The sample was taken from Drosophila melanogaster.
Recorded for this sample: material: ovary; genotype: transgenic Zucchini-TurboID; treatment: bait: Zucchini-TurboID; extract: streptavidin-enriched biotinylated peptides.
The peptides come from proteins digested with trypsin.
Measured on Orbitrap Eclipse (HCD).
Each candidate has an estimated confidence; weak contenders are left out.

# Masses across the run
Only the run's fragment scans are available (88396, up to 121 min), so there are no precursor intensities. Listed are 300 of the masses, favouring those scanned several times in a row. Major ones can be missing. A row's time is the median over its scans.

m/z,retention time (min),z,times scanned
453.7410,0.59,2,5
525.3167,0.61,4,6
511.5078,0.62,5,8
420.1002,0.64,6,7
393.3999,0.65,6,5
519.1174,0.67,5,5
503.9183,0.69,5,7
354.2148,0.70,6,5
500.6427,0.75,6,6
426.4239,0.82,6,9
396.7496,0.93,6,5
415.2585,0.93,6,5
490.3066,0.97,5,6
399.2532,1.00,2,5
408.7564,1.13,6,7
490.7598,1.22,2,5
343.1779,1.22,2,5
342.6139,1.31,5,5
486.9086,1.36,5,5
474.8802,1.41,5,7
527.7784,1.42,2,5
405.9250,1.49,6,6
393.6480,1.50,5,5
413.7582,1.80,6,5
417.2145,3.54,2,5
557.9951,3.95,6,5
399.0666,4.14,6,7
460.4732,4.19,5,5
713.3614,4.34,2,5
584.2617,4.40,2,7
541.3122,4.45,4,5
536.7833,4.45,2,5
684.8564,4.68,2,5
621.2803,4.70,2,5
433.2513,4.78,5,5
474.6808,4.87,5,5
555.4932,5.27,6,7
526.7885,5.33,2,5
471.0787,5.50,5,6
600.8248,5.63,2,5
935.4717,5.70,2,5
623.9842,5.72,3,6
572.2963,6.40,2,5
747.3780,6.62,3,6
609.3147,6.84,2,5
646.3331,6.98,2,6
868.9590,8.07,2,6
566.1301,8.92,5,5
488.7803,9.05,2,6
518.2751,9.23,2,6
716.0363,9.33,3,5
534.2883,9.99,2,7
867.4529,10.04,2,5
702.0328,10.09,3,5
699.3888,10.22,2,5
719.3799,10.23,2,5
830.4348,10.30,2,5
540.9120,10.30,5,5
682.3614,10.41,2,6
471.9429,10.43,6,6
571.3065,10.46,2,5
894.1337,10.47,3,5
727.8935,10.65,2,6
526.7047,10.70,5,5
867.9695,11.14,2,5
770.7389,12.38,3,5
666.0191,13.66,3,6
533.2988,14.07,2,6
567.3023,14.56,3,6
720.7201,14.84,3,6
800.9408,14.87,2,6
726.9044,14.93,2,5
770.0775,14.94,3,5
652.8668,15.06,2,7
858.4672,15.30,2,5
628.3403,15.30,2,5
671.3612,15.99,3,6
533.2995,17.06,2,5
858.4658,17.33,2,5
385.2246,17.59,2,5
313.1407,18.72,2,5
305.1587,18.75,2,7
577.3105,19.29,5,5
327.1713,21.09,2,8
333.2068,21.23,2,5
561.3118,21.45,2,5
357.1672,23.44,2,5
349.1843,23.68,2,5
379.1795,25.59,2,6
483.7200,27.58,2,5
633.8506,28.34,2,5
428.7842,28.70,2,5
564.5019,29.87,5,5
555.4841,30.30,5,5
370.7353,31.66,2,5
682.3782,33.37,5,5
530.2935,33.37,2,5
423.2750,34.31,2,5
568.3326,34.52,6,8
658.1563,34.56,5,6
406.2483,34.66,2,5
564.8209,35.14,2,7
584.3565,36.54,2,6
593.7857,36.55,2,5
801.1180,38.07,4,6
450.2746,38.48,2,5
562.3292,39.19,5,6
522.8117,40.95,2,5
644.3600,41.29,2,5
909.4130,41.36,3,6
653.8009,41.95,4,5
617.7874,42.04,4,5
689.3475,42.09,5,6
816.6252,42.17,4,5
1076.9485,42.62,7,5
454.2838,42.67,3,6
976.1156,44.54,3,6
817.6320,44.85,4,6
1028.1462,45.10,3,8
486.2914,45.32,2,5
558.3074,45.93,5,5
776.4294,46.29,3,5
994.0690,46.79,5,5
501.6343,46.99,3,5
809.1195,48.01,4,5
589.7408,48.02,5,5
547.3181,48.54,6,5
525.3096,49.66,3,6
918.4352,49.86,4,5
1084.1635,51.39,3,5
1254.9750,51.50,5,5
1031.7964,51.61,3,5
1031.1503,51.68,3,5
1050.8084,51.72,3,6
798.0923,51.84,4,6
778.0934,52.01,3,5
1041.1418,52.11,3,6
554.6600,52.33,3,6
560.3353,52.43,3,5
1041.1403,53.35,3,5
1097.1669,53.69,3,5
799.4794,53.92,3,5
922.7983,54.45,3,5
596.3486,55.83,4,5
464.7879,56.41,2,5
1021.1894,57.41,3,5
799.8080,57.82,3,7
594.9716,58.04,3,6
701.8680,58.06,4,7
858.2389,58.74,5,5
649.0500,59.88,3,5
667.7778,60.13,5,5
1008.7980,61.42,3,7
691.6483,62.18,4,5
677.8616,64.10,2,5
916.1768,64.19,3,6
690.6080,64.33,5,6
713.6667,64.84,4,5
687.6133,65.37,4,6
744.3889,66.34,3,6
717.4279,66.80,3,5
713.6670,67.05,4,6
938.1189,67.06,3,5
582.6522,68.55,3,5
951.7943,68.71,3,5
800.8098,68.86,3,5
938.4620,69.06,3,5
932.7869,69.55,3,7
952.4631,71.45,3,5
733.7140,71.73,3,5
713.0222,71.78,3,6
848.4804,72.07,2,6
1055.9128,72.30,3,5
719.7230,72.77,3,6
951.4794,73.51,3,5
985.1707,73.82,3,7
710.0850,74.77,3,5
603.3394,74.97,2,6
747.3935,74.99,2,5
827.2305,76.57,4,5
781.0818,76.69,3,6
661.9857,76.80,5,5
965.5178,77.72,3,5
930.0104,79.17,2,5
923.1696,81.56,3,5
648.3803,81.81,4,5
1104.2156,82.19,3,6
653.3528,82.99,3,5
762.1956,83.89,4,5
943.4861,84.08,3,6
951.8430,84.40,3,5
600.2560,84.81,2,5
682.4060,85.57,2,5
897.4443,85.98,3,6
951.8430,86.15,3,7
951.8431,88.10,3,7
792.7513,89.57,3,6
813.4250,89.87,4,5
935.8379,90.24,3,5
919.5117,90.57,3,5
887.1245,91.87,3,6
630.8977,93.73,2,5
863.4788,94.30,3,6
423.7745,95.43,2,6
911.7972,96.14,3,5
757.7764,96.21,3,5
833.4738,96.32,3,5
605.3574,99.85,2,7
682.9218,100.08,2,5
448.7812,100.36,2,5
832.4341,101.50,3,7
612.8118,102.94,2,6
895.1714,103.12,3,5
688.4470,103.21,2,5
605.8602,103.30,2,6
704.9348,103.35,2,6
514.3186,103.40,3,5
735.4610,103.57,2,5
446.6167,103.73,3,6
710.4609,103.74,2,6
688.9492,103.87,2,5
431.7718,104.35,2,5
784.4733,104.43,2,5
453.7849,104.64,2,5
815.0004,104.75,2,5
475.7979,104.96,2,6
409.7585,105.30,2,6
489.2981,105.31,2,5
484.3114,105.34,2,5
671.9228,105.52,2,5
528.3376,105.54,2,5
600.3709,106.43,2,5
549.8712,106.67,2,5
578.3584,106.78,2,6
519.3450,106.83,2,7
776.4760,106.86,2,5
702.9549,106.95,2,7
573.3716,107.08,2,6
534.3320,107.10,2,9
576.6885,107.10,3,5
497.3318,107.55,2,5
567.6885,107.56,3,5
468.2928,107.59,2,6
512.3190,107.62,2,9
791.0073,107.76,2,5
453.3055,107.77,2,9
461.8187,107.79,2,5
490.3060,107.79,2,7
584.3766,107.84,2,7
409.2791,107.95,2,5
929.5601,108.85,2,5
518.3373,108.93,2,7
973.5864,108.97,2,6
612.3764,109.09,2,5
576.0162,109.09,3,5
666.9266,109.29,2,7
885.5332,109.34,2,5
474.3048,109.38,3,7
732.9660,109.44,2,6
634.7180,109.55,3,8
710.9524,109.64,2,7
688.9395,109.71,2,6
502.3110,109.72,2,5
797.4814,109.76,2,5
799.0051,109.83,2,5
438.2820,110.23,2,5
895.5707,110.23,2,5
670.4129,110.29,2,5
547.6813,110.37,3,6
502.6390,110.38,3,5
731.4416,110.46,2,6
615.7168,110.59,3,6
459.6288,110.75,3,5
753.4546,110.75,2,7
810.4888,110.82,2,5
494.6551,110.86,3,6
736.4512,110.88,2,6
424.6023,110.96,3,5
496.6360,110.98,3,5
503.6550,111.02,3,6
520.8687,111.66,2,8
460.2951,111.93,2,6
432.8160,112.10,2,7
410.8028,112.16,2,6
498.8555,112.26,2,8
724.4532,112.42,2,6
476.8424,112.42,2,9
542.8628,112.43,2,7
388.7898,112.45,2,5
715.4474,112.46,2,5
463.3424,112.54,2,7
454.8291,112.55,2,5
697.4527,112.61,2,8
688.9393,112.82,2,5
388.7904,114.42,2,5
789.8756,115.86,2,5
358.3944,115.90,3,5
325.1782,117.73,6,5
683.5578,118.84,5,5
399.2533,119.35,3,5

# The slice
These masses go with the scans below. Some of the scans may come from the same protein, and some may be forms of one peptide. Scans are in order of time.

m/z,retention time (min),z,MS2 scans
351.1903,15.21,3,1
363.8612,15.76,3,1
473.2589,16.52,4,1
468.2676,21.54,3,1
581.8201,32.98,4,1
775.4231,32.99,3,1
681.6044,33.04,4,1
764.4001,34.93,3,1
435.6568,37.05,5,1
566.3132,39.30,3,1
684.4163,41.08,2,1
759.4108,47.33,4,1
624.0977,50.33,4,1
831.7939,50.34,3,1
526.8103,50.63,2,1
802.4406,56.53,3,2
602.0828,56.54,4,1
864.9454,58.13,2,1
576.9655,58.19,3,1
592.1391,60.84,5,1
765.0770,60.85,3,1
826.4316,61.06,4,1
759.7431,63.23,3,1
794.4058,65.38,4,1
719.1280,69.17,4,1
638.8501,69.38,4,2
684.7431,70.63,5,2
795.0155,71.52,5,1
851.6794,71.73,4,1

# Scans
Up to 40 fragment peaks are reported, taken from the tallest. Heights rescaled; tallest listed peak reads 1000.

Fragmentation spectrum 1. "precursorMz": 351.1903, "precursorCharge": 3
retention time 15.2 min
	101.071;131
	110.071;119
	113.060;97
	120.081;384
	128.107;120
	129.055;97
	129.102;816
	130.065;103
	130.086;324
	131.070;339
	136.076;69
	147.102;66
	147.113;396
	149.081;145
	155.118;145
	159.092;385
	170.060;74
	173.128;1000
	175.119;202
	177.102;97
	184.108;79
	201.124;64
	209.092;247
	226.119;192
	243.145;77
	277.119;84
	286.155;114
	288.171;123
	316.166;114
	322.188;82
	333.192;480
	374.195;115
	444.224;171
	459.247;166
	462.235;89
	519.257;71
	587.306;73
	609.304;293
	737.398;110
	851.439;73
Assignments: 147.113 -> y1 +K, 333.192 -> y2 +W, 462.235 -> y3 +E, 609.304 -> y4 +F, 737.398 -> y5 +K, 851.439 -> y6 +N, 201.124 -> b2 +TV, 129.102 -> y1-H2O, 130.086 -> y1-NH3, 316.166 -> y2-NH3, 444.224 -> y3-H2O, 173.128 -> a2, 243.145 -> int NK, 277.119 -> int FE, 519.257 -> int NKFE, 120.081 -> immonium F, 159.092 -> immonium W
First choice: TVNKFEWK - firm, 99%
Source protein: DNA-binding protein modulo (mod, P13469)

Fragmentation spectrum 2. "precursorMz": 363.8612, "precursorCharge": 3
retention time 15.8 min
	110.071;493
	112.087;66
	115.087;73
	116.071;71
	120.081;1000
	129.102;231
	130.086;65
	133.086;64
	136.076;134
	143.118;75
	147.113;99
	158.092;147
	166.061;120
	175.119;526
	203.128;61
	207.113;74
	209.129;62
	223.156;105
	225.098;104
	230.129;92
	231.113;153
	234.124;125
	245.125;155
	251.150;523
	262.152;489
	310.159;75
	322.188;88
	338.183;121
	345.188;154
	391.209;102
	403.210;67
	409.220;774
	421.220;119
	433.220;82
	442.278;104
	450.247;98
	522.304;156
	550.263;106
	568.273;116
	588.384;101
Assignments: 175.119 -> y1 +R, 262.152 -> y2 +S, 409.220 -> y3 +F, 522.304 -> y4 +L, 251.150 -> b2 +LH, 338.183 -> b3 +S, 568.273 -> b5 +TE, 158.092 -> y1-NH3, 245.125 -> y2-NH3, 391.209 -> y3-H2O, 421.220 -> b4-H2O, 550.263 -> b5-H2O, 223.156 -> a2, 225.098 -> int HS, 110.071 -> immonium H, 112.087 -> immonium R-NH3, 120.081 -> immonium F
First choice: LHSTELFSR - firm, 99%
Source protein: DNA-binding protein modulo (mod, P13469)

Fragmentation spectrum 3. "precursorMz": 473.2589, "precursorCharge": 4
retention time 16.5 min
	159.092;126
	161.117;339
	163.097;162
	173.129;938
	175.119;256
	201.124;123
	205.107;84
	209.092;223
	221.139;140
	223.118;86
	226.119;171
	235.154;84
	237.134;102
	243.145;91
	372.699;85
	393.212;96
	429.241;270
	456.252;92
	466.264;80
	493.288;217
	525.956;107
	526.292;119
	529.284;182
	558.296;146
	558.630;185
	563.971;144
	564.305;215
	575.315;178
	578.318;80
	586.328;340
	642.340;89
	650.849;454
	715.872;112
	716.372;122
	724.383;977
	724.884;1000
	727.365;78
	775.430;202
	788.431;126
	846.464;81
Assignments: 175.119 -> y1 +R, 226.119 -> y3++ +FE, 372.699 -> y5++ +HR, 429.241 -> y6++ +L, 493.288 -> y7++ +K, 586.328 -> y8++ +W, 650.849 -> y9++ +E, 724.383 -> y10++ +F, 788.431 -> y11++ +K, 525.956 -> y11+++, 563.971 -> y12+++ +N, 201.124 -> b2 +TV, 727.365 -> y5-NH3, 715.872 -> y10-NH3++, 173.129 -> a2, 243.145 -> int NK, 159.092 -> immonium W, 526.292 -> y11+++ M+1, 564.305 -> y12+++ M+1, 716.372 -> y10-NH3++ M+1, 724.884 -> y10++ M+1
First choice: TVNKFEWKLHRFER - firm, 99%
Source protein: DNA-binding protein modulo (mod, P13469)

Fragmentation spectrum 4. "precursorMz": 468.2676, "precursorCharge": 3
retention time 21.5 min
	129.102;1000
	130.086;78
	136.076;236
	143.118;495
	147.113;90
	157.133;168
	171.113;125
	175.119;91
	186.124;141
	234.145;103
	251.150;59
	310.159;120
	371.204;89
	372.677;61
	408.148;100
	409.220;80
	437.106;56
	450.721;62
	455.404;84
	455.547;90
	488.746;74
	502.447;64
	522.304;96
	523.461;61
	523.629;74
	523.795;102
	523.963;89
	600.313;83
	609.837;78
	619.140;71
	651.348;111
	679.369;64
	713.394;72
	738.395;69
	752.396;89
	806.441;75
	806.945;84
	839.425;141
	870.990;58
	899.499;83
Assignments: 175.119 -> y1 +R, 409.220 -> y3 +FS, 522.304 -> y4 +L, 651.348 -> y5 +E, 752.396 -> y6 +T, 839.425 -> y7 +S, 488.746 -> y8++ +H, 157.133 -> a2
First choice: ALKLHSTELFSR isolated at M+1 - firm, 99%
Source protein: DNA-binding protein modulo (mod, P13469)

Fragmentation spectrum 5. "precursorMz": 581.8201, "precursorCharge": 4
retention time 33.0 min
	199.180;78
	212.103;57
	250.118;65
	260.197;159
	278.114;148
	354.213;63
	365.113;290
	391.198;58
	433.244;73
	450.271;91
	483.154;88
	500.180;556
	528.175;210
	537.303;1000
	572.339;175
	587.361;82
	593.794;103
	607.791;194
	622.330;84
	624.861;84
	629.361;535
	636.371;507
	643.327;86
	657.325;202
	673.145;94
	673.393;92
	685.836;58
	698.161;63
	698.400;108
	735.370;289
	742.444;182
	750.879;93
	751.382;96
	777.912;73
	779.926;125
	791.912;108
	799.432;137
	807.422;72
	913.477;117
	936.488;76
Assignments: 572.339 -> y5, 629.361 -> y6 +G, 742.444 -> y7 +I, 607.791 -> b10++, 657.325 -> b11++ +V, 735.370 -> b13++ +VG, 791.912 -> b14++ +L
First choice: NKEENNERTVVVGLIGPNITK - good, 90%
Source protein: DNA-binding protein modulo (mod, P13469)

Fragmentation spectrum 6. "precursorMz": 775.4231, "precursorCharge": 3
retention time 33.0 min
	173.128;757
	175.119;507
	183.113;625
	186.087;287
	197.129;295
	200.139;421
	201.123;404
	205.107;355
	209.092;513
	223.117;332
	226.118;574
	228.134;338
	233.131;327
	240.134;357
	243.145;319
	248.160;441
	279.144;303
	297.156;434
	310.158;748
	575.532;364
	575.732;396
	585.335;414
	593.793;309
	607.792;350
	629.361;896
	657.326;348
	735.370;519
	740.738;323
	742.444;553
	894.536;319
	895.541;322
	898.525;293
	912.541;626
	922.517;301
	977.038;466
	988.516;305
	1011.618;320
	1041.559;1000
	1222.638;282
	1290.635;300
Same neutral mass as scan 5, at another charge and at about the same time. Recurring here: that scan's b10++, b11++, b13++, y6 and y7.
Assignments: 248.160 -> y2 +TK, 629.361 -> y6, 742.444 -> y7 +I, 912.541 -> y9 +GL, 1011.618 -> y10 +V, 977.038 -> y18++, 1041.559 -> y19++ +E, 243.145 -> b2 +NK, 607.792 -> b10++, 657.326 -> b11++ +V, 735.370 -> b13++ +VG, 894.536 -> y9-H2O, 226.118 -> b2-NH3, 173.128 -> int TV-CO, 183.113 -> int TV-H2O, 200.139 -> int NI-CO, 201.123 -> int TV, 228.134 -> int NI, 895.541 -> y9-H2O M+1
First choice: NKEENNERTVVVGLIGPNITK - good, 90%
Source protein: DNA-binding protein modulo (mod, P13469)

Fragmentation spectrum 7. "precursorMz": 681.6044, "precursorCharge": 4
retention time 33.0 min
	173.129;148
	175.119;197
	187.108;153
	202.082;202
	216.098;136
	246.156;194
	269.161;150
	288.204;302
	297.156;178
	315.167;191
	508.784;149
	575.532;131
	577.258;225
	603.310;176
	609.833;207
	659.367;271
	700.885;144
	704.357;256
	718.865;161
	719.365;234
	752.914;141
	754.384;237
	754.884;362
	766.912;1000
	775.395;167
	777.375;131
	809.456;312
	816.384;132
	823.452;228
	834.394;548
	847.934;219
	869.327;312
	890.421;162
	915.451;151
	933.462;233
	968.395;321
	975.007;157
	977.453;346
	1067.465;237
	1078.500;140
Assignments: 175.119 -> y1 +R, 288.204 -> y2 +L, 603.310 -> y5 +EAD, 704.357 -> y6 +T, 775.395 -> y7 +A, 890.421 -> y8 +D, 977.453 -> y9 +S, 1078.500 -> y10 +T, 609.833 -> b11++, 659.367 -> b12++ +V, 766.912 -> b14++ +TN, 823.452 -> b15++ +L, 975.007 -> b18++ +TSD, 700.885 -> b13-H2O++, 216.098 -> int TN, 297.156 -> int VTN-H2O, 315.167 -> int VTN
First choice: FERSTSGRAILVTNLTSDATEADLR - good, 90%
Source protein: DNA-binding protein modulo (mod, P13469)

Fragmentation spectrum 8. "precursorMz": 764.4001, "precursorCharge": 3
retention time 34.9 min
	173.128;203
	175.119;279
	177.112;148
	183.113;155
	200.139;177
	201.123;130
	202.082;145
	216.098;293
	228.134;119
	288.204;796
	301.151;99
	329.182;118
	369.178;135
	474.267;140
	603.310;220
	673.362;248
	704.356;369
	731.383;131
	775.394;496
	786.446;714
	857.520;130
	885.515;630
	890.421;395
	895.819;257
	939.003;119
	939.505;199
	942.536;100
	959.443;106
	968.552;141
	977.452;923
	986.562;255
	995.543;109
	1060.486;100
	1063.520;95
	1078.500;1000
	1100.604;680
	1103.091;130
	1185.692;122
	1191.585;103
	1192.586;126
Against scan 7, the neutral mass is about 432.21 Da lighter. The peaks in common include scan 7's y1, y2, y5, y6, y7, y8, y9 and y10.
Assignments: 175.119 -> y1 +R, 288.204 -> y2 +L, 474.267 -> y4 +AD, 603.310 -> y5 +E, 704.356 -> y6 +T, 775.394 -> y7 +A, 890.421 -> y8 +D, 977.452 -> y9 +S, 1078.500 -> y10 +T, 1191.585 -> y11 +L, 673.362 -> b7, 786.446 -> b8 +L, 885.515 -> b9 +V, 986.562 -> b10 +T, 1100.604 -> b11 +N, 959.443 -> y9-H2O, 1060.486 -> y10-H2O, 968.552 -> b10-H2O, 857.520 -> a9, 173.128 -> int VT-CO, 183.113 -> int VT-H2O, 200.139 -> int NL-CO, 201.123 -> int VT, 216.098 -> int TN, 228.134 -> int NL, 329.182 -> int TNL, 1192.586 -> y11 M+1
First choice: STSGRAILVTNLTSDATEADLR - firm, 99%
Source protein: DNA-binding protein modulo (mod, P13469)

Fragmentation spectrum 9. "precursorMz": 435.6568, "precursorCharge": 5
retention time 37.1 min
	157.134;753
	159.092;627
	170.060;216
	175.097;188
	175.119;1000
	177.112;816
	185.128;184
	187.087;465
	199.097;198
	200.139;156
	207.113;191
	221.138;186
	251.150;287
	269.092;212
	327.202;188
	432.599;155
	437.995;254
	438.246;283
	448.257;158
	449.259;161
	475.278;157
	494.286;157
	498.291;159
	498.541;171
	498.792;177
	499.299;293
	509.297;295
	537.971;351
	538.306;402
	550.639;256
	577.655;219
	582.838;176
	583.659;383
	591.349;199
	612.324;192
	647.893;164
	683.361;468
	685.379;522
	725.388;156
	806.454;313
Assignments: 175.119 -> y1 +R, 591.349 -> y9++, 647.893 -> y10++ +L, 475.278 -> y11+++ +E, 806.454 -> y13++ +ST, 537.971 -> y13+++, 583.659 -> y14+++ +H, 185.128 -> b2 +AL, 509.297 -> y8-NH3++, 582.838 -> y9-NH3++, 157.134 -> a2, 538.306 -> y13+++ M+1
First choice: ALKLHSTELFSRFITVRR - good, 90%
Source protein: DNA-binding protein modulo (mod, P13469)

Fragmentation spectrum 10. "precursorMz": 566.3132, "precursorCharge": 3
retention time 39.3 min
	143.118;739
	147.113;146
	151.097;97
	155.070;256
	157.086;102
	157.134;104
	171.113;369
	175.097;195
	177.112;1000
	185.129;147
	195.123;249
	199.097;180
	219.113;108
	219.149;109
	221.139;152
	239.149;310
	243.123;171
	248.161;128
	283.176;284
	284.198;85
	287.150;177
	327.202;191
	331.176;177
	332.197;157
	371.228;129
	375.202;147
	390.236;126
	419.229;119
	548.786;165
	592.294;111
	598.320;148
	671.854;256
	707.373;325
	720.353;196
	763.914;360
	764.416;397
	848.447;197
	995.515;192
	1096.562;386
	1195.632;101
Assignments: 147.113 -> y1 +K, 248.161 -> y2 +T, 390.236 -> y4 +AA, 592.294 -> y6 +SD, 720.353 -> y7 +Q, 848.447 -> y8 +K, 995.515 -> y9 +F, 1096.562 -> y10 +T, 548.786 -> y10++, 1195.632 -> y11 +V, 598.320 -> y11++, 671.854 -> y12++ +F, 707.373 -> y13++ +A, 763.914 -> y14++ +L, 171.113 -> b2 +AV, 284.198 -> b3 +L, 151.097 -> y3-H2O++, 143.118 -> a2, 157.134 -> int LA-CO, 185.129 -> int LA, 219.113 -> int AF, 332.197 -> int LAF, 419.229 -> int AFVT, 764.416 -> y14++ M+1
First choice: AVLAFVTFKQSDAATK - firm, 99%
Source protein: DNA-binding protein modulo (mod, P13469)

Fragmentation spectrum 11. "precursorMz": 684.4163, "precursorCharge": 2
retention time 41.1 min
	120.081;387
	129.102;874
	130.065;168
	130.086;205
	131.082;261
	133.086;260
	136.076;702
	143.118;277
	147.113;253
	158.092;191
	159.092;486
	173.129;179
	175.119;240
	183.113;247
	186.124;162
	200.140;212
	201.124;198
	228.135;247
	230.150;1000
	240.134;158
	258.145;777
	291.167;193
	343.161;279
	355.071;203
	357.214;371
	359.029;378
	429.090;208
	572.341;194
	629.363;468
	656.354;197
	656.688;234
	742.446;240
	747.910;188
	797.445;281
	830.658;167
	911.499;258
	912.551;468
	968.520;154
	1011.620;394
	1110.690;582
Relative to scan 6, this peptide measures about 956.43 Da lighter. Shared peaks include that scan's y6, y7, y9 and y10.
Assignments: 147.113 -> y1 +K, 572.341 -> y5, 629.363 -> y6 +G, 742.446 -> y7 +I, 912.551 -> y9 +GL, 1011.620 -> y10 +V, 1110.690 -> y11 +V, 258.145 -> b2 +(cam)-TV, 357.214 -> b3 +V, 129.102 -> y1-H2O, 130.086 -> y1-NH3, 240.134 -> b2-H2O, 131.082 -> a1, 230.150 -> a2, 200.140 -> int NI-CO, 228.135 -> int NI
First choice: (cam)-TVVVGLIGPNITK - tentative, 60%
Source protein: DNA-binding protein modulo (mod, P13469), if the peptide is right

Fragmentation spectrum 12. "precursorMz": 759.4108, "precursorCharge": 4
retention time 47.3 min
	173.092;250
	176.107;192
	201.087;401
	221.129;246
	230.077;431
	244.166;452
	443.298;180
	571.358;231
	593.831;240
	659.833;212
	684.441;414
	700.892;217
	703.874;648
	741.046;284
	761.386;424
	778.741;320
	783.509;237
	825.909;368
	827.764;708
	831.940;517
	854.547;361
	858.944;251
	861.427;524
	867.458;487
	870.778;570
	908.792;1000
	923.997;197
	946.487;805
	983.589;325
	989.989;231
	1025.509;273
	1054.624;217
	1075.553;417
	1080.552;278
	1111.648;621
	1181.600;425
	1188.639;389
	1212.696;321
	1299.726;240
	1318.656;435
Assignments: 244.166 -> y2 +PK, 443.298 -> y4 +AK, 571.358 -> y5 +Q, 684.441 -> y6 +L, 783.509 -> y7 +V, 854.547 -> y8 +A, 983.589 -> y9 +E, 1054.624 -> y10 +A, 1111.648 -> y11 +G, 1212.696 -> y12 +T, 1299.726 -> y13 +S, 700.892 -> y14++ +T, 831.940 -> y16++ +FD, 867.458 -> y17++ +A, 923.997 -> y18++ +I, 1075.553 -> b10, 1188.639 -> b11 +L, 858.944 -> y17-NH3++, 221.129 -> a2, 173.092 -> int AE-CO, 201.087 -> int AE
First choice: FTNLNGNKSVLIAFDTSTGAEAVLQAKPK - firm, 99%
Source protein: DNA-binding protein modulo (mod, P13469)

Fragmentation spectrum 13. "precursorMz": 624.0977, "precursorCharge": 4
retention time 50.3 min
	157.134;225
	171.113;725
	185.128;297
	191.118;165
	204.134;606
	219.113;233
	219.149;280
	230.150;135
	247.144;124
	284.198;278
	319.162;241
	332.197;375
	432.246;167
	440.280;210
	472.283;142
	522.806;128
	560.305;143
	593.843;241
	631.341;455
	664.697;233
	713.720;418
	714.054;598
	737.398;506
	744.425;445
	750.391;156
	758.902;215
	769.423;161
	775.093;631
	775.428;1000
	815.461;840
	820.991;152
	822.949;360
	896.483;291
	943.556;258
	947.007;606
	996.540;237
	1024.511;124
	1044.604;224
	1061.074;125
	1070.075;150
Compared with scan 10, this peptide measures about 796.44 Da heavier. Shared peaks include scan 10's b2 and b3. Shifted by that mass, divided by the ion's charge: that scan's y1 to 943.556 (y9 here), y2 to 1044.604 (y10 here), y10++ to 947.007 (y18++ here), y11++ to 996.540 (y19++ here), y12++ to 1070.075 (y20++ here).
Assignments: 204.134 -> y2 +GK, 319.162 -> y3 +D, 432.246 -> y4 +L, 560.305 -> y5 +Q, 631.341 -> y6 +A, 744.425 -> y7 +L, 815.461 -> y8 +A, 943.556 -> y9 +K, 472.283 -> y9++, 1044.604 -> y10 +T, 522.806 -> y10++, 593.843 -> y12++ +AA, 758.902 -> y15++ +QSD, 822.949 -> y16++ +K, 896.483 -> y17++ +F, 947.007 -> y18++ +T, 996.540 -> y19++ +V, 664.697 -> y19+++, 1070.075 -> y20++ +F, 713.720 -> y20+++, 737.398 -> y21+++ +A, 775.093 -> y22+++ +L, 171.113 -> b2 +AV, 284.198 -> b3 +L, 750.391 -> y15-NH3++, 1061.074 -> y20-H2O++, 157.134 -> int LA-CO, 185.128 -> int LA, 191.118 -> int AF-CO, 219.113 -> int AF, 219.149 -> int FV-CO, 230.150 -> int TK, 247.144 -> int FV, 332.197 -> int LAF, 714.054 -> y20+++ M+1, 775.428 -> y22+++ M+1
First choice: AVLAFVTFKQSDAATKALAQLDGK - firm, 99%
Source protein: DNA-binding protein modulo (mod, P13469)

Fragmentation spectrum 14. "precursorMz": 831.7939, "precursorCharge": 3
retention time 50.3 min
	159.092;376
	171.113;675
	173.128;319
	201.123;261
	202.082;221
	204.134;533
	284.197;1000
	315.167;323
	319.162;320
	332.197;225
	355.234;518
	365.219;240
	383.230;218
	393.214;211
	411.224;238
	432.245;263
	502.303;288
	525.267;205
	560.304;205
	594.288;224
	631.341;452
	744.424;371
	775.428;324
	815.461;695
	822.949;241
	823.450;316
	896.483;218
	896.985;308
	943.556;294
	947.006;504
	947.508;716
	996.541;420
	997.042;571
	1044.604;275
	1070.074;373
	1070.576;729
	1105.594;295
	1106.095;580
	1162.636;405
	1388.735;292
The same neutral mass as scan 13, in a different charge state and at about the same time. The peaks in common include scan 13's y8, y9, y10, y16++, y17++, y18++, y19++ and y20++.
Assignments: 204.134 -> y2 +GK, 319.162 -> y3 +D, 432.245 -> y4 +L, 560.304 -> y5 +Q, 631.341 -> y6 +A, 744.424 -> y7 +L, 815.461 -> y8 +A, 943.556 -> y9 +K, 1044.604 -> y10 +T, 1388.735 -> y14, 822.949 -> y16++ +KQ, 896.483 -> y17++ +F, 947.006 -> y18++ +T, 996.541 -> y19++ +V, 1070.074 -> y20++ +F, 1105.594 -> y21++ +A, 171.113 -> b2 +AV, 284.197 -> b3 +L, 355.234 -> b4 +A, 502.303 -> b5 +F, 173.128 -> int VT-CO, 201.123 -> int VT, 332.197 -> int LAF, 823.450 -> y16++ M+1, 896.985 -> y17++ M+1, 947.508 -> y18++ M+1, 997.042 -> y19++ M+1, 1070.576 -> y20++ M+1, 1106.095 -> y21++ M+1
First choice: AVLAFVTFKQSDAATKALAQLDGK - firm, 99%
Source protein: DNA-binding protein modulo (mod, P13469)

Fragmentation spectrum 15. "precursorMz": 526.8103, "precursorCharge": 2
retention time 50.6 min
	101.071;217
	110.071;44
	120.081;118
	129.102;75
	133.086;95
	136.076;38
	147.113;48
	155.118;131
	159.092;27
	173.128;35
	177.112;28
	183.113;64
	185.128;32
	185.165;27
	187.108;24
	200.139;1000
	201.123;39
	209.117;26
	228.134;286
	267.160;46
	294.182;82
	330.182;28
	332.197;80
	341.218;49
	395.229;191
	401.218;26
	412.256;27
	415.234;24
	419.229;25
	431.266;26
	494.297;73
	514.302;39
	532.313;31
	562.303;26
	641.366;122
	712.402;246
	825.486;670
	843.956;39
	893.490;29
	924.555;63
Assignments: 147.113 -> y1 +K, 294.182 -> y2 +F, 395.229 -> y3 +T, 494.297 -> y4 +V, 641.366 -> y5 +F, 712.402 -> y6 +A, 825.486 -> y7 +L, 924.555 -> y8 +V, 228.134 -> b2 +(cam)-AV, 341.218 -> b3 +L, 412.256 -> b4 +A, 129.102 -> y1-H2O, 101.071 -> a1, 200.139 -> a2, 173.128 -> int VT-CO, 183.113 -> int VT-H2O, 185.128 -> int LA, 201.123 -> int VT, 332.197 -> int LAF, 419.229 -> int AFVT, 431.266 -> int VLAF, 120.081 -> immonium F
First choice: (cam)-AVLAFVTFK - good, 85%
Source protein: DNA-binding protein modulo (mod, P13469)

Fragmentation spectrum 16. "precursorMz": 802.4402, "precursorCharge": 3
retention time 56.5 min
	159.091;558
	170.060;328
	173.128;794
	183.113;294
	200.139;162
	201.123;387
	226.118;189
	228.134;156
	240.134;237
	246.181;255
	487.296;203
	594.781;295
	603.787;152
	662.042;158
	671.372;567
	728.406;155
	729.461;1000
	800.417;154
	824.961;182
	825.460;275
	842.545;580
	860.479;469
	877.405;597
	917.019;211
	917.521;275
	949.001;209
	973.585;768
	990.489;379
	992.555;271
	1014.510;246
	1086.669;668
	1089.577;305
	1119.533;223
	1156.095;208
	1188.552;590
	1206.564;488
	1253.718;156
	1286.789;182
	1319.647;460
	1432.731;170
Assignments: 246.181 -> y2 +VK, 173.128 -> y3++ +V, 729.461 -> y7, 842.545 -> y8 +L, 973.585 -> y9 +M, 487.296 -> y9++, 1086.669 -> y10 +I, 1286.789 -> y12 +SI, 1089.577 -> y20++, 877.405 -> b8, 990.489 -> b9 +I, 1119.533 -> b10 +E, 1206.564 -> b11 +S, 603.787 -> b11++, 1319.647 -> b12 +I, 1432.731 -> b13 +I, 1188.552 -> b11-H2O, 594.781 -> b11-H2O++, 183.113 -> int SI-H2O, 200.139 -> int KA, 201.123 -> int SI
First choice: KVFNDSGEIESIIMLGQKAVVK - firm, 99%
Source protein: DNA-binding protein modulo (mod, P13469)

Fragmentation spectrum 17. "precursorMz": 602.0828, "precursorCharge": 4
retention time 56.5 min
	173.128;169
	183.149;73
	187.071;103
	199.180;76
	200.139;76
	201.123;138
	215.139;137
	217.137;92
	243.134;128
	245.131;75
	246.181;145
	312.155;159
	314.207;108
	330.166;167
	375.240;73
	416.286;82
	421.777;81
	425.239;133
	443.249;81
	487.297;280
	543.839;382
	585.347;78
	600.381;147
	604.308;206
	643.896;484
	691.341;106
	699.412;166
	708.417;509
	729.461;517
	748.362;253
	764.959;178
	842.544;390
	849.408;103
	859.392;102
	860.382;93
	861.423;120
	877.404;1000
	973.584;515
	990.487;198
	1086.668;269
Same neutral mass as scan 16, in a different charge state and at about the same time. Shared peaks include that scan's b9, y2, y3++, y7, y8, y9, y9++ and y10.
Assignments: 246.181 -> y2 +VK, 173.128 -> y3++ +V, 416.286 -> y4 +A, 729.461 -> y7 +GQK, 842.544 -> y8 +L, 421.777 -> y8++, 973.584 -> y9 +M, 487.297 -> y9++, 1086.668 -> y10 +I, 543.839 -> y10++, 600.381 -> y11++ +I, 643.896 -> y12++ +S, 708.417 -> y13++ +E, 764.959 -> y14++ +I, 375.240 -> b3 +KVF, 604.308 -> b5 +ND, 691.341 -> b6 +S, 748.362 -> b7 +G, 877.404 -> b8 +E, 990.487 -> b9 +I, 699.412 -> y13-H2O++, 859.392 -> b8-H2O, 860.382 -> b8-NH3, 849.408 -> a8, 187.071 -> int GE, 200.139 -> int KA, 201.123 -> int SI, 215.139 -> int EI-CO, 217.137 -> int IM-CO, 243.134 -> int EI, 245.131 -> int IM, 312.155 -> int IES-H2O, 314.207 -> int SII, 330.166 -> int IES, 443.249 -> int IESI
First choice: KVFNDSGEIESIIMLGQKAVVK - firm, 99%
Source protein: DNA-binding protein modulo (mod, P13469)

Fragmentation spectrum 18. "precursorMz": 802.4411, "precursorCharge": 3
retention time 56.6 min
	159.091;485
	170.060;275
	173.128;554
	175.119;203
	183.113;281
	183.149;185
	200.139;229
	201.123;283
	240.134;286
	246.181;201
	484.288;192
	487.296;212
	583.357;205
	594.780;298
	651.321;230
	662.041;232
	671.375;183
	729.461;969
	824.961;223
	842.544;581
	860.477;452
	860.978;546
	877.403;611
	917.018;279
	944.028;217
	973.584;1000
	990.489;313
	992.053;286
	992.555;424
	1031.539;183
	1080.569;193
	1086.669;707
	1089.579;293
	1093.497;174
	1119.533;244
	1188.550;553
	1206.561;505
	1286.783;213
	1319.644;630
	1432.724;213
The same neutral mass as scan 17, at another charge and at about the same time. Shared peaks include that scan's b9, y2, y3++, y7, y8, y9, y9++ and y10.
Assignments: 246.181 -> y2 +VK, 173.128 -> y3++ +V, 729.461 -> y7, 842.544 -> y8 +L, 973.584 -> y9 +M, 487.296 -> y9++, 1086.669 -> y10 +I, 1286.783 -> y12 +SI, 1089.579 -> y20++, 877.403 -> b8, 990.489 -> b9 +I, 1119.533 -> b10 +E, 1206.561 -> b11 +S, 1319.644 -> b12 +I, 1432.724 -> b13 +I, 1080.569 -> b20++, 1188.550 -> b11-H2O, 594.780 -> b11-H2O++, 651.321 -> b12-H2O++, 183.113 -> int SI-H2O, 200.139 -> int KA, 201.123 -> int SI
First choice: KVFNDSGEIESIIMLGQKAVVK - firm, 99%
Source protein: DNA-binding protein modulo (mod, P13469)

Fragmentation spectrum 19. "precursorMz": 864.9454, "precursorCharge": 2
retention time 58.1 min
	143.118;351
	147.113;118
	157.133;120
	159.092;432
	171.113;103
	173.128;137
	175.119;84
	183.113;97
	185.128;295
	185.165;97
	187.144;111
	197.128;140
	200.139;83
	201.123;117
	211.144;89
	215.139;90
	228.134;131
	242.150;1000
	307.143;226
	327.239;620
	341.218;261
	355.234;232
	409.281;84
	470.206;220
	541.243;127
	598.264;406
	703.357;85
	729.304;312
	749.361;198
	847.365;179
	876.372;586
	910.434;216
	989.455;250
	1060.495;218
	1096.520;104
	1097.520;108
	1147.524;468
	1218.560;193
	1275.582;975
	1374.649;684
Assignments: 147.113 -> y1 +K, 307.143 -> y2 +C(cam), 470.206 -> y3 +Y, 541.243 -> y4 +A, 598.264 -> y5 +G, 729.304 -> y6 +M, 876.372 -> y7 +F, 989.455 -> y8 +I, 1060.495 -> y9 +A, 1147.524 -> y10 +S, 1218.560 -> y11 +A, 1275.582 -> y12 +G, 1374.649 -> y13 +V, 185.128 -> b2 +LA, 242.150 -> b3 +G, 355.234 -> b4 +I, 157.133 -> a2, 327.239 -> a4, 143.118 -> int GI-CO, 171.113 -> int GI, 228.134 -> int VGA, 341.218 -> int AGIV
First choice: LAGIVGASAIFMGAYC(cam)K - firm, 99%
Source protein: AT09463p (Khkl1, Q8T3Q7)

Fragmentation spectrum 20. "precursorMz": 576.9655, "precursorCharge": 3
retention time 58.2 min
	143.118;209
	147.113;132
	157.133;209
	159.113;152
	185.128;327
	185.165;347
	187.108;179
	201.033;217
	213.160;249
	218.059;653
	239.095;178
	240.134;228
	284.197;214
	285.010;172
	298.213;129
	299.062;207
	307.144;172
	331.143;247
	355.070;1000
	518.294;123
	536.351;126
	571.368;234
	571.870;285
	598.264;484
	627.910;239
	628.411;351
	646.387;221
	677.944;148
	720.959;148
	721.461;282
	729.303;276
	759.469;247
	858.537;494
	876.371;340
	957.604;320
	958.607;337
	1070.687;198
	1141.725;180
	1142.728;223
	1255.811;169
Same neutral mass as scan 19, in a different charge state and at about the same time. Recurring here: that scan's b2, y1, y2, y5, y6 and y7.
Assignments: 147.113 -> y1 +K, 307.144 -> y2 +C(cam), 598.264 -> y5 +GAY, 729.303 -> y6 +M, 876.371 -> y7 +F, 185.128 -> b2 +LA, 157.133 -> a2
First choice: LAGIVGASAIFMGAYC(cam)K - good, 90%
Source protein: AT09463p (Khkl1, Q8T3Q7)

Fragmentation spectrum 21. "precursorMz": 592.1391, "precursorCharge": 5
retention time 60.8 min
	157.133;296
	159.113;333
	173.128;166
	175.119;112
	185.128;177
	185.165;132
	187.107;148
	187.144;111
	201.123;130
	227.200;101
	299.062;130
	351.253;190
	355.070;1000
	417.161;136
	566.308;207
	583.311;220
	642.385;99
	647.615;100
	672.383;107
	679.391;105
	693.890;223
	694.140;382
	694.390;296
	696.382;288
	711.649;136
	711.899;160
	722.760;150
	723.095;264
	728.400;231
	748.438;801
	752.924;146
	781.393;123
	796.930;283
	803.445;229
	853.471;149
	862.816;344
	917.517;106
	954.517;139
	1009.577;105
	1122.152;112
Assignments: 175.119 -> y1 +R, 728.400 -> y12++, 796.930 -> y13++ +H, 853.471 -> y14++ +L, 917.517 -> y15++ +K, 1009.577 -> y17++ +AL, 1122.152 -> y19++ +PK, 748.438 -> y19+++, 862.816 -> y22+++ +DDI, 185.128 -> b2 +LA, 157.133 -> a2, 417.161 -> int SVDD
First choice: LASVDDIPKALKLHSTELFSRFITVR - good, 90%
Source protein: DNA-binding protein modulo (mod, P13469)

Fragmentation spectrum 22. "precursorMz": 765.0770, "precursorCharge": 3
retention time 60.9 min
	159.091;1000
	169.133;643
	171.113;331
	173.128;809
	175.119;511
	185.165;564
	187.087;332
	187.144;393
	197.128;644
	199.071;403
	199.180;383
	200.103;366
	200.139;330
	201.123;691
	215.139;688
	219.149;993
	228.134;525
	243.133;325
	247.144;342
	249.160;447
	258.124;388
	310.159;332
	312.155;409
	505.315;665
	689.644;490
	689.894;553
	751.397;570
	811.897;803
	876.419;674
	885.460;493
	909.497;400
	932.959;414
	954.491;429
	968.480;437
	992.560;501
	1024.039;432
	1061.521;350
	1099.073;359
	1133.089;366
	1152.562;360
Assignments: 173.128 -> y3++ +VVK, 909.497 -> y17++, 1024.039 -> y19++ +ND, 247.144 -> b2 +VF, 219.149 -> a2
First choice: VFNDSGEIESIIM(ox)LGQKAVVK - tentative, 60%
Source protein: DNA-binding protein modulo (mod, P13469), if the peptide is right

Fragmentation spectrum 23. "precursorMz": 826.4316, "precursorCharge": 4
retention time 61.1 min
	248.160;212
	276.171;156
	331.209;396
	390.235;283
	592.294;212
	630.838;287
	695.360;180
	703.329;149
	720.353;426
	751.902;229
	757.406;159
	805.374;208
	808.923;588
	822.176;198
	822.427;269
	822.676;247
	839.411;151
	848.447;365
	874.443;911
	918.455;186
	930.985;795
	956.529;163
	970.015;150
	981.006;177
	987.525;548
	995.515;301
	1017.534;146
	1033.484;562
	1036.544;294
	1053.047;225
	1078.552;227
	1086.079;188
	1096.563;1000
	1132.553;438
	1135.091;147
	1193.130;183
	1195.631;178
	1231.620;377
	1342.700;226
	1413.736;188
Against scan 10, this peptide measures about 1605.78 Da heavier. Shared peaks include scan 10's y2, y4, y6, y7, y8, y9, y10 and y11.
Assignments: 248.160 -> y2 +TK, 390.235 -> y4 +AA, 592.294 -> y6 +SD, 720.353 -> y7 +Q, 848.447 -> y8 +K, 995.515 -> y9 +F, 1096.563 -> y10 +T, 1195.631 -> y11 +V, 1342.700 -> y12 +F, 1413.736 -> y13 +A, 956.529 -> y18++, 1036.544 -> y19++ +C(cam), 1086.079 -> y20++ +V, 757.406 -> y21+++ +V, 1193.130 -> y22++ +D, 276.171 -> b2 +KF, 805.374 -> b7, 918.455 -> b8 +I, 1033.484 -> b9 +D, 1132.553 -> b10 +V, 1231.620 -> b11 +V, 839.411 -> b15++, 981.006 -> b18++ +VLA, 703.329 -> y7-NH3, 1078.552 -> y10-H2O, 822.176 -> precursor-NH3++++, 822.427 -> precursor-NH3++++ M+1, 822.676 -> precursor-NH3++++ M+2
First choice: KFGDVEEIDVVC(cam)SKAVLAFVTFKQSDAATK - firm, 99%
Source protein: DNA-binding protein modulo (mod, P13469)

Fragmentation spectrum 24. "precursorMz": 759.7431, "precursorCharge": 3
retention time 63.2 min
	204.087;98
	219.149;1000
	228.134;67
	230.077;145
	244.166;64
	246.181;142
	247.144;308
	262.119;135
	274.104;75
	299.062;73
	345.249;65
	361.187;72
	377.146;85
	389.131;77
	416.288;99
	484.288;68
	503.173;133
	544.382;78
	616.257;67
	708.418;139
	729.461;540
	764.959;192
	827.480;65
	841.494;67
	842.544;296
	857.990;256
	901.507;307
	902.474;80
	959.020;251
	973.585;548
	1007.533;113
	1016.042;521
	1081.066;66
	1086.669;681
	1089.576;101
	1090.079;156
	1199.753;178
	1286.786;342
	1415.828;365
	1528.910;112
Compared with scan 16, the neutral mass is about 128.09 Da lighter. Recurring here: scan 16's y2, y7, y8, y9, y10, y12 and y20++.
Assignments: 246.181 -> y2 +VK, 345.249 -> y3 +V, 416.288 -> y4 +A, 544.382 -> y5 +K, 729.461 -> y7 +GQ, 842.544 -> y8 +L, 973.585 -> y9 +M, 1086.669 -> y10 +I, 1199.753 -> y11 +I, 1286.786 -> y12 +S, 1415.828 -> y13 +E, 708.418 -> y13++, 1528.910 -> y14 +I, 764.959 -> y14++, 857.990 -> y16++ +GE, 901.507 -> y17++ +S, 959.020 -> y18++ +D, 1016.042 -> y19++ +N, 1089.576 -> y20++ +F, 247.144 -> b2 +VF, 361.187 -> b3 +N, 1081.066 -> y20-NH3++, 219.149 -> a2, 230.077 -> int ND, 262.119 -> int FN, 274.104 -> int SGE, 377.146 -> int FND, 389.131 -> int DSGE, 1090.079 -> y20++ M+1
First choice: VFNDSGEIESIIMLGQKAVVK - firm, 99%
Source protein: DNA-binding protein modulo (mod, P13469)

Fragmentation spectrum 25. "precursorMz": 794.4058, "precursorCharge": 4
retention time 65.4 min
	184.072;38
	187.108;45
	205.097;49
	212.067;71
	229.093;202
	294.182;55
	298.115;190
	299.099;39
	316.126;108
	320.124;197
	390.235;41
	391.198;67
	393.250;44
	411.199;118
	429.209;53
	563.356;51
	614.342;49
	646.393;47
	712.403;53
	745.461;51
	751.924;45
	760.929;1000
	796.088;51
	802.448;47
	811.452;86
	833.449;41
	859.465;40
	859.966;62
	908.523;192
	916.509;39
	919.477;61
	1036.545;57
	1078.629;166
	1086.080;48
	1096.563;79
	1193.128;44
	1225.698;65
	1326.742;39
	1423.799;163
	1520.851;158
Against scan 23, the neutral mass is about 128.10 Da lighter. Recurring here: that scan's y4, y10, y19++, y20++ and y22++.
Assignments: 390.235 -> y4, 1096.563 -> y10, 1036.545 -> y19++, 1086.080 -> y20++ +V, 1193.128 -> y22++ +DV, 833.449 -> y23+++ +I, 919.477 -> y25+++ +EE, 205.097 -> b2 +FG, 320.124 -> b3 +D, 187.108 -> y4-NH3++
First choice: FGDVEEIDVVC(cam)SKAVLAFVTFKQSDAATK - good, 90%
Source protein: DNA-binding protein modulo (mod, P13469)

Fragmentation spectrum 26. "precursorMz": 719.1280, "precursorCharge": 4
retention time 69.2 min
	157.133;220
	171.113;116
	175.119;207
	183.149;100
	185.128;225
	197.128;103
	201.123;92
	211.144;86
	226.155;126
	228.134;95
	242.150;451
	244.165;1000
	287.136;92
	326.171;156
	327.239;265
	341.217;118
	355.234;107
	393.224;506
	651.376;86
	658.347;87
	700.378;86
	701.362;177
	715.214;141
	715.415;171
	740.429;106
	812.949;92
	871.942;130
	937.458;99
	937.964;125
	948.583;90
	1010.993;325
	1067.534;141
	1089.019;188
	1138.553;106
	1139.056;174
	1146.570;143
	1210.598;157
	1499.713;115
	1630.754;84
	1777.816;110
Against scan 19, the neutral mass is about 1144.61 Da heavier. Recurring here: that scan's b2, b3 and b4.
Assignments: 244.165 -> y2 +PK, 871.942 -> y15++, 1010.993 -> y17++ +FM, 1067.534 -> y18++ +I, 1146.570 -> y20++ +SA, 1210.598 -> y22++ +GA, 185.128 -> b2 +LA, 242.150 -> b3 +G, 355.234 -> b4 +I, 740.429 -> b9, 226.155 -> y2-H2O, 651.376 -> b8-H2O, 157.133 -> a2, 327.239 -> a4, 171.113 -> int GI, 228.134 -> int VGA, 287.136 -> int GASA, 341.217 -> int AGIV
First choice: LAGIVGASAIFMGAYC(cam)KYVLKDVSDPK - good, 90%
Source protein: AT09463p (Khkl1, Q8T3Q7)

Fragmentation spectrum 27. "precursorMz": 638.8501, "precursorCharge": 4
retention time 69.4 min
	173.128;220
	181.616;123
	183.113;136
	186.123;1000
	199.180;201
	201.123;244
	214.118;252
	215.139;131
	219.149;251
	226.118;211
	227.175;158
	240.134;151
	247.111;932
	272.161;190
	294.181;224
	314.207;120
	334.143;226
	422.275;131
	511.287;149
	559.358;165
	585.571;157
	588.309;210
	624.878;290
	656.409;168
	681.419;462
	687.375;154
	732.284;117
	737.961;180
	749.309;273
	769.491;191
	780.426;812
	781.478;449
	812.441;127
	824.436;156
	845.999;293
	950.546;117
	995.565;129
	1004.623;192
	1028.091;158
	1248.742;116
Against scan 24, the neutral mass is about 275.16 Da heavier. Shifted by that mass, divided by the ion's charge: scan 24's y7 to 1004.623 (y9 here), y9 to 1248.742 (y11 here), y13++ to 845.999 (y15++ here), y16++ to 995.565 (y18++ here).
Assignments: 294.181 -> y2 +FK, 422.275 -> y3 +K, 1004.623 -> y9, 559.358 -> y10++ +L, 1248.742 -> y11 +M, 624.878 -> y11++, 681.419 -> y12++ +I, 737.961 -> y13++ +I, 781.478 -> y14++ +S, 845.999 -> y15++ +E, 995.565 -> y18++ +GEI, 749.309 -> b7, 732.284 -> b7-NH3, 219.149 -> a2, 314.207 -> int SII
First choice: VFNDSGEIESIIMLGQKAVVKFK - firm, 99%
Source protein: DNA-binding protein modulo (mod, P13469)

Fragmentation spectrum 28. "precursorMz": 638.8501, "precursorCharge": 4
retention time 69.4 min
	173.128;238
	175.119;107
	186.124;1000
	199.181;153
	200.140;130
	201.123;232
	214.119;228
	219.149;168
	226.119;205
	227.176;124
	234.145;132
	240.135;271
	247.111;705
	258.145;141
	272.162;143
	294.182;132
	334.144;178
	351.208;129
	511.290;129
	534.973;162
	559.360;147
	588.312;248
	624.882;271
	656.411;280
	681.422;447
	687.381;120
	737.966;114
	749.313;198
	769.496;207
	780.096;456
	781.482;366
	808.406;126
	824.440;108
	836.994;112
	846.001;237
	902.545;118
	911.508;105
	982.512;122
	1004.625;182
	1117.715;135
Same precursor as scan 27 and at about the same time. Recurring here: that scan's y2, y9, y10++, y11++, y12++, y13++, y14++ and y15++.
Assignments: 294.182 -> y2 +FK, 1004.625 -> y9, 1117.715 -> y10 +L, 559.360 -> y10++, 624.882 -> y11++ +M, 681.422 -> y12++ +I, 737.966 -> y13++ +I, 781.482 -> y14++ +S, 846.001 -> y15++ +E, 902.545 -> y16++ +I, 749.313 -> b7, 836.994 -> y15-H2O++, 219.149 -> a2
First choice: VFNDSGEIESIIMLGQKAVVKFK - good, 90%
Source protein: DNA-binding protein modulo (mod, P13469)

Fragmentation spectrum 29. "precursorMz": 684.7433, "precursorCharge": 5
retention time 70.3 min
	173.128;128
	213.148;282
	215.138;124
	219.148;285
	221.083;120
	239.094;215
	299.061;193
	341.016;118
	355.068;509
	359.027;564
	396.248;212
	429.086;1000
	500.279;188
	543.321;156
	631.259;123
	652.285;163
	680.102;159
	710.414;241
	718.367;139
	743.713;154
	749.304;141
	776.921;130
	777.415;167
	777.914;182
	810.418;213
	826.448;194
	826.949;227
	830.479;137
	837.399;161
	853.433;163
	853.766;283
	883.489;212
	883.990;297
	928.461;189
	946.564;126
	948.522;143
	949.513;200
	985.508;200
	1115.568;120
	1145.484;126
Assignments: 1145.484 -> y9, 928.461 -> y16++, 743.713 -> y19+++ +IM(ox)L, 810.418 -> y21+++ +SI, 853.433 -> y22+++ +E, 749.304 -> b7, 219.148 -> a2, 853.766 -> y22+++ M+1
First choice: VFNDSGEIESIIM(ox)LGQKAVVKFKDDEGFC(cam)K - tentative, 60%
Source protein: DNA-binding protein modulo (mod, P13469), if the peptide is right

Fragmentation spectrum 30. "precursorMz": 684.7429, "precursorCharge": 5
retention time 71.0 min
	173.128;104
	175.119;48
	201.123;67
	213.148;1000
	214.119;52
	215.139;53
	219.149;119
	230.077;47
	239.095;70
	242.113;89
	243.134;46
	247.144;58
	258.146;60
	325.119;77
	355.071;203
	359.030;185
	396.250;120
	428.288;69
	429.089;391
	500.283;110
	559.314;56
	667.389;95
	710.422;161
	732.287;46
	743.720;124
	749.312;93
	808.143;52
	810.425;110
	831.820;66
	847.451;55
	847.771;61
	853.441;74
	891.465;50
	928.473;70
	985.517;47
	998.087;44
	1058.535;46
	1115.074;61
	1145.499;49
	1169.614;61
Compared with scan 27, this peptide measures about 867.31 Da heavier. The peaks in common include scan 27's b7. Moved by the same mass, divided by the ion's charge: that scan's y11++ to 1058.535 (y18++ here), y12++ to 1115.074 (y19++ here).
Assignments: 1145.499 -> y9, 928.473 -> y16++, 1058.535 -> y18++ +M(ox)L, 1115.074 -> y19++ +I, 743.720 -> y19+++, 810.425 -> y21+++ +SI, 853.441 -> y22+++ +E, 247.144 -> b2 +VF, 749.312 -> b7, 732.287 -> b7-NH3, 219.149 -> a2
First choice: VFNDSGEIESIIM(ox)LGQKAVVKFKDDEGFC(cam)K - good, 90%
Source protein: DNA-binding protein modulo (mod, P13469)

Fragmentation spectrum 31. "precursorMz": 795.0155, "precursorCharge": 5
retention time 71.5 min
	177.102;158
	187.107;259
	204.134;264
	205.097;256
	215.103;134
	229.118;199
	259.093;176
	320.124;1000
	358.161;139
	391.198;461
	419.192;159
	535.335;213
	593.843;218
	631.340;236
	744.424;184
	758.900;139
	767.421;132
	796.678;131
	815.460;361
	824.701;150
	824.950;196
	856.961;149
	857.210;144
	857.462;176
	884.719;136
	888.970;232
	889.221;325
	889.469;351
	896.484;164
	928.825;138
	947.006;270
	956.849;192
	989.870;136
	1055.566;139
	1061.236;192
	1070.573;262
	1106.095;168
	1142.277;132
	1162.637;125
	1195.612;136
Compared with scan 13, the neutral mass is about 1477.68 Da heavier. The peaks in common include scan 13's y2, y6, y7, y8, y12++, y15++, y17++ and y18++.
Assignments: 204.134 -> y2 +GK, 631.340 -> y6, 744.424 -> y7 +L, 815.460 -> y8 +A, 593.843 -> y12++, 758.900 -> y15++ +QSD, 896.484 -> y17++ +FK, 947.006 -> y18++ +T, 956.849 -> y27+++, 989.870 -> y28+++ +V, 1061.236 -> y30+++ +DV, 205.097 -> b2 +FG, 320.124 -> b3 +D, 419.192 -> b4 +V, 187.107 -> y2-NH3, 177.102 -> a2, 391.198 -> a4, 215.103 -> int DV, 229.118 -> int VE, 259.093 -> int EE, 358.161 -> int VEE
First choice: FGDVEEIDVVC(cam)SKAVLAFVTFKQSDAATKALAQLDGK - good, 90%
Source protein: DNA-binding protein modulo (mod, P13469)

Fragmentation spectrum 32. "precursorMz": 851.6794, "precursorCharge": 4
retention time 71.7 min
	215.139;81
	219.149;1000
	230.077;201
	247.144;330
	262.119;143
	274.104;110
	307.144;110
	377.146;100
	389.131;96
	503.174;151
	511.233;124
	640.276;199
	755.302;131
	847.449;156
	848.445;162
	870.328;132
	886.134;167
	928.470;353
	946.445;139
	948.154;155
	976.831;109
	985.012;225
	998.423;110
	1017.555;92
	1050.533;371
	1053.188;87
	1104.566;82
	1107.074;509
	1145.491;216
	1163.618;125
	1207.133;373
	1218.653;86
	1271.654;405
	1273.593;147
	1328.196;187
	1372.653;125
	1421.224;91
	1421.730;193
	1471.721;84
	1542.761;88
Relative to scan 30, the neutral mass is about 15.99 Da lighter. Recurring here: scan 30's b2, y9 and y16++. Shifted by that mass, divided by the ion's charge: scan 30's y18++ to 1050.533, y19++ to 1107.074.
Assignments: 307.144 -> y2 +C(cam)K, 511.233 -> y4 +GF, 640.276 -> y5 +E, 755.302 -> y6 +D, 870.328 -> y7 +D, 998.423 -> y8 +K, 1145.491 -> y9 +F, 1273.593 -> y10 +K, 1372.653 -> y11 +V, 1471.721 -> y12 +V, 1542.761 -> y13 +A, 928.470 -> y16++ +GQK, 985.012 -> y17++ +L, 1050.533 -> y18++ +M, 1107.074 -> y19++ +I, 1163.618 -> y20++ +I, 1207.133 -> y21++ +S, 1271.654 -> y22++ +E, 1328.196 -> y23++ +I, 1421.224 -> y25++ +GE, 976.831 -> y26+++ +S, 1053.188 -> y28+++ +ND, 247.144 -> b2 +VF, 219.149 -> a2, 230.077 -> int ND, 262.119 -> int FN, 274.104 -> int SGE, 377.146 -> int FND, 389.131 -> int DSGE, 1421.730 -> y25++ M+1
First choice: VFNDSGEIESIIMLGQKAVVKFKDDEGFC(cam)K - firm, 99%
Source protein: DNA-binding protein modulo (mod, P13469)

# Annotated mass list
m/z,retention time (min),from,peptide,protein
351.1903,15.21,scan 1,TVNKFEWK,mod
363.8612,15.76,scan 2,LHSTELFSR,mod
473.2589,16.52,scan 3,TVNKFEWKLHRFER,mod
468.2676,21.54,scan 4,ALKLHSTELFSR isolated at M+1,mod
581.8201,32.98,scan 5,NKEENNERTVVVGLIGPNITK,mod
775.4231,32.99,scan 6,NKEENNERTVVVGLIGPNITK,mod
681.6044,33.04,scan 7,FERSTSGRAILVTNLTSDATEADLR,mod
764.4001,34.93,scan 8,STSGRAILVTNLTSDATEADLR,mod
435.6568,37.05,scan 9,ALKLHSTELFSRFITVRR,mod
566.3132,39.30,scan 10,AVLAFVTFKQSDAATK,mod
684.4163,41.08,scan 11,(cam)-TVVVGLIGPNITK (uncertain),"mod, if the peptide is right"
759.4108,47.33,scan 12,FTNLNGNKSVLIAFDTSTGAEAVLQAKPK,mod
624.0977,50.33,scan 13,AVLAFVTFKQSDAATKALAQLDGK,mod
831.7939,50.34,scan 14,AVLAFVTFKQSDAATKALAQLDGK,mod
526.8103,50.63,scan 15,(cam)-AVLAFVTFK,mod
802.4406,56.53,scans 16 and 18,KVFNDSGEIESIIMLGQKAVVK,mod
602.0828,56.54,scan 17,KVFNDSGEIESIIMLGQKAVVK,mod
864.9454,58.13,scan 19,LAGIVGASAIFMGAYC(cam)K,Khkl1
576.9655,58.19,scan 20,LAGIVGASAIFMGAYC(cam)K,Khkl1
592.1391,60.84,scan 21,LASVDDIPKALKLHSTELFSRFITVR,mod
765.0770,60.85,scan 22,VFNDSGEIESIIM(ox)LGQKAVVK (uncertain),"mod, if the peptide is right"
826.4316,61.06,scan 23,KFGDVEEIDVVC(cam)SKAVLAFVTFKQSDAATK,mod
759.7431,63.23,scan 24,VFNDSGEIESIIMLGQKAVVK,mod
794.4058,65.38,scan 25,FGDVEEIDVVC(cam)SKAVLAFVTFKQSDAATK,mod
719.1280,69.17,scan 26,LAGIVGASAIFMGAYC(cam)KYVLKDVSDPK,Khkl1
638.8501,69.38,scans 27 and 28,VFNDSGEIESIIMLGQKAVVKFK,mod
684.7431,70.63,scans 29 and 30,VFNDSGEIESIIM(ox)LGQKAVVKFKDDEGFC(cam)K,mod
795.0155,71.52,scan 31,FGDVEEIDVVC(cam)SKAVLAFVTFKQSDAATKALAQLDGK,mod
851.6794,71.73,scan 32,VFNDSGEIESIIMLGQKAVVKFKDDEGFC(cam)K,mod

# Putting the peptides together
- Scans 1, 2, 3, 4, 5, 6, 7, 8, 9, 10, 12, 13, 14, 15, 16, 17, 18, 21, 23, 24, 25, 27, 28, 30, 31 and 32: 20 peptides of DNA-binding protein modulo (mod, P13469). These scans cover residues 207-235, 251-271, 302-328 and 364-468 of its 542 residues. Scans 11, 22 and 29 may belong here too.
- Scans 19, 20 and 26: 2 peptides of AT09463p (Khkl1, Q8T3Q7). These scans cover residues 268-294 of its 375 residues.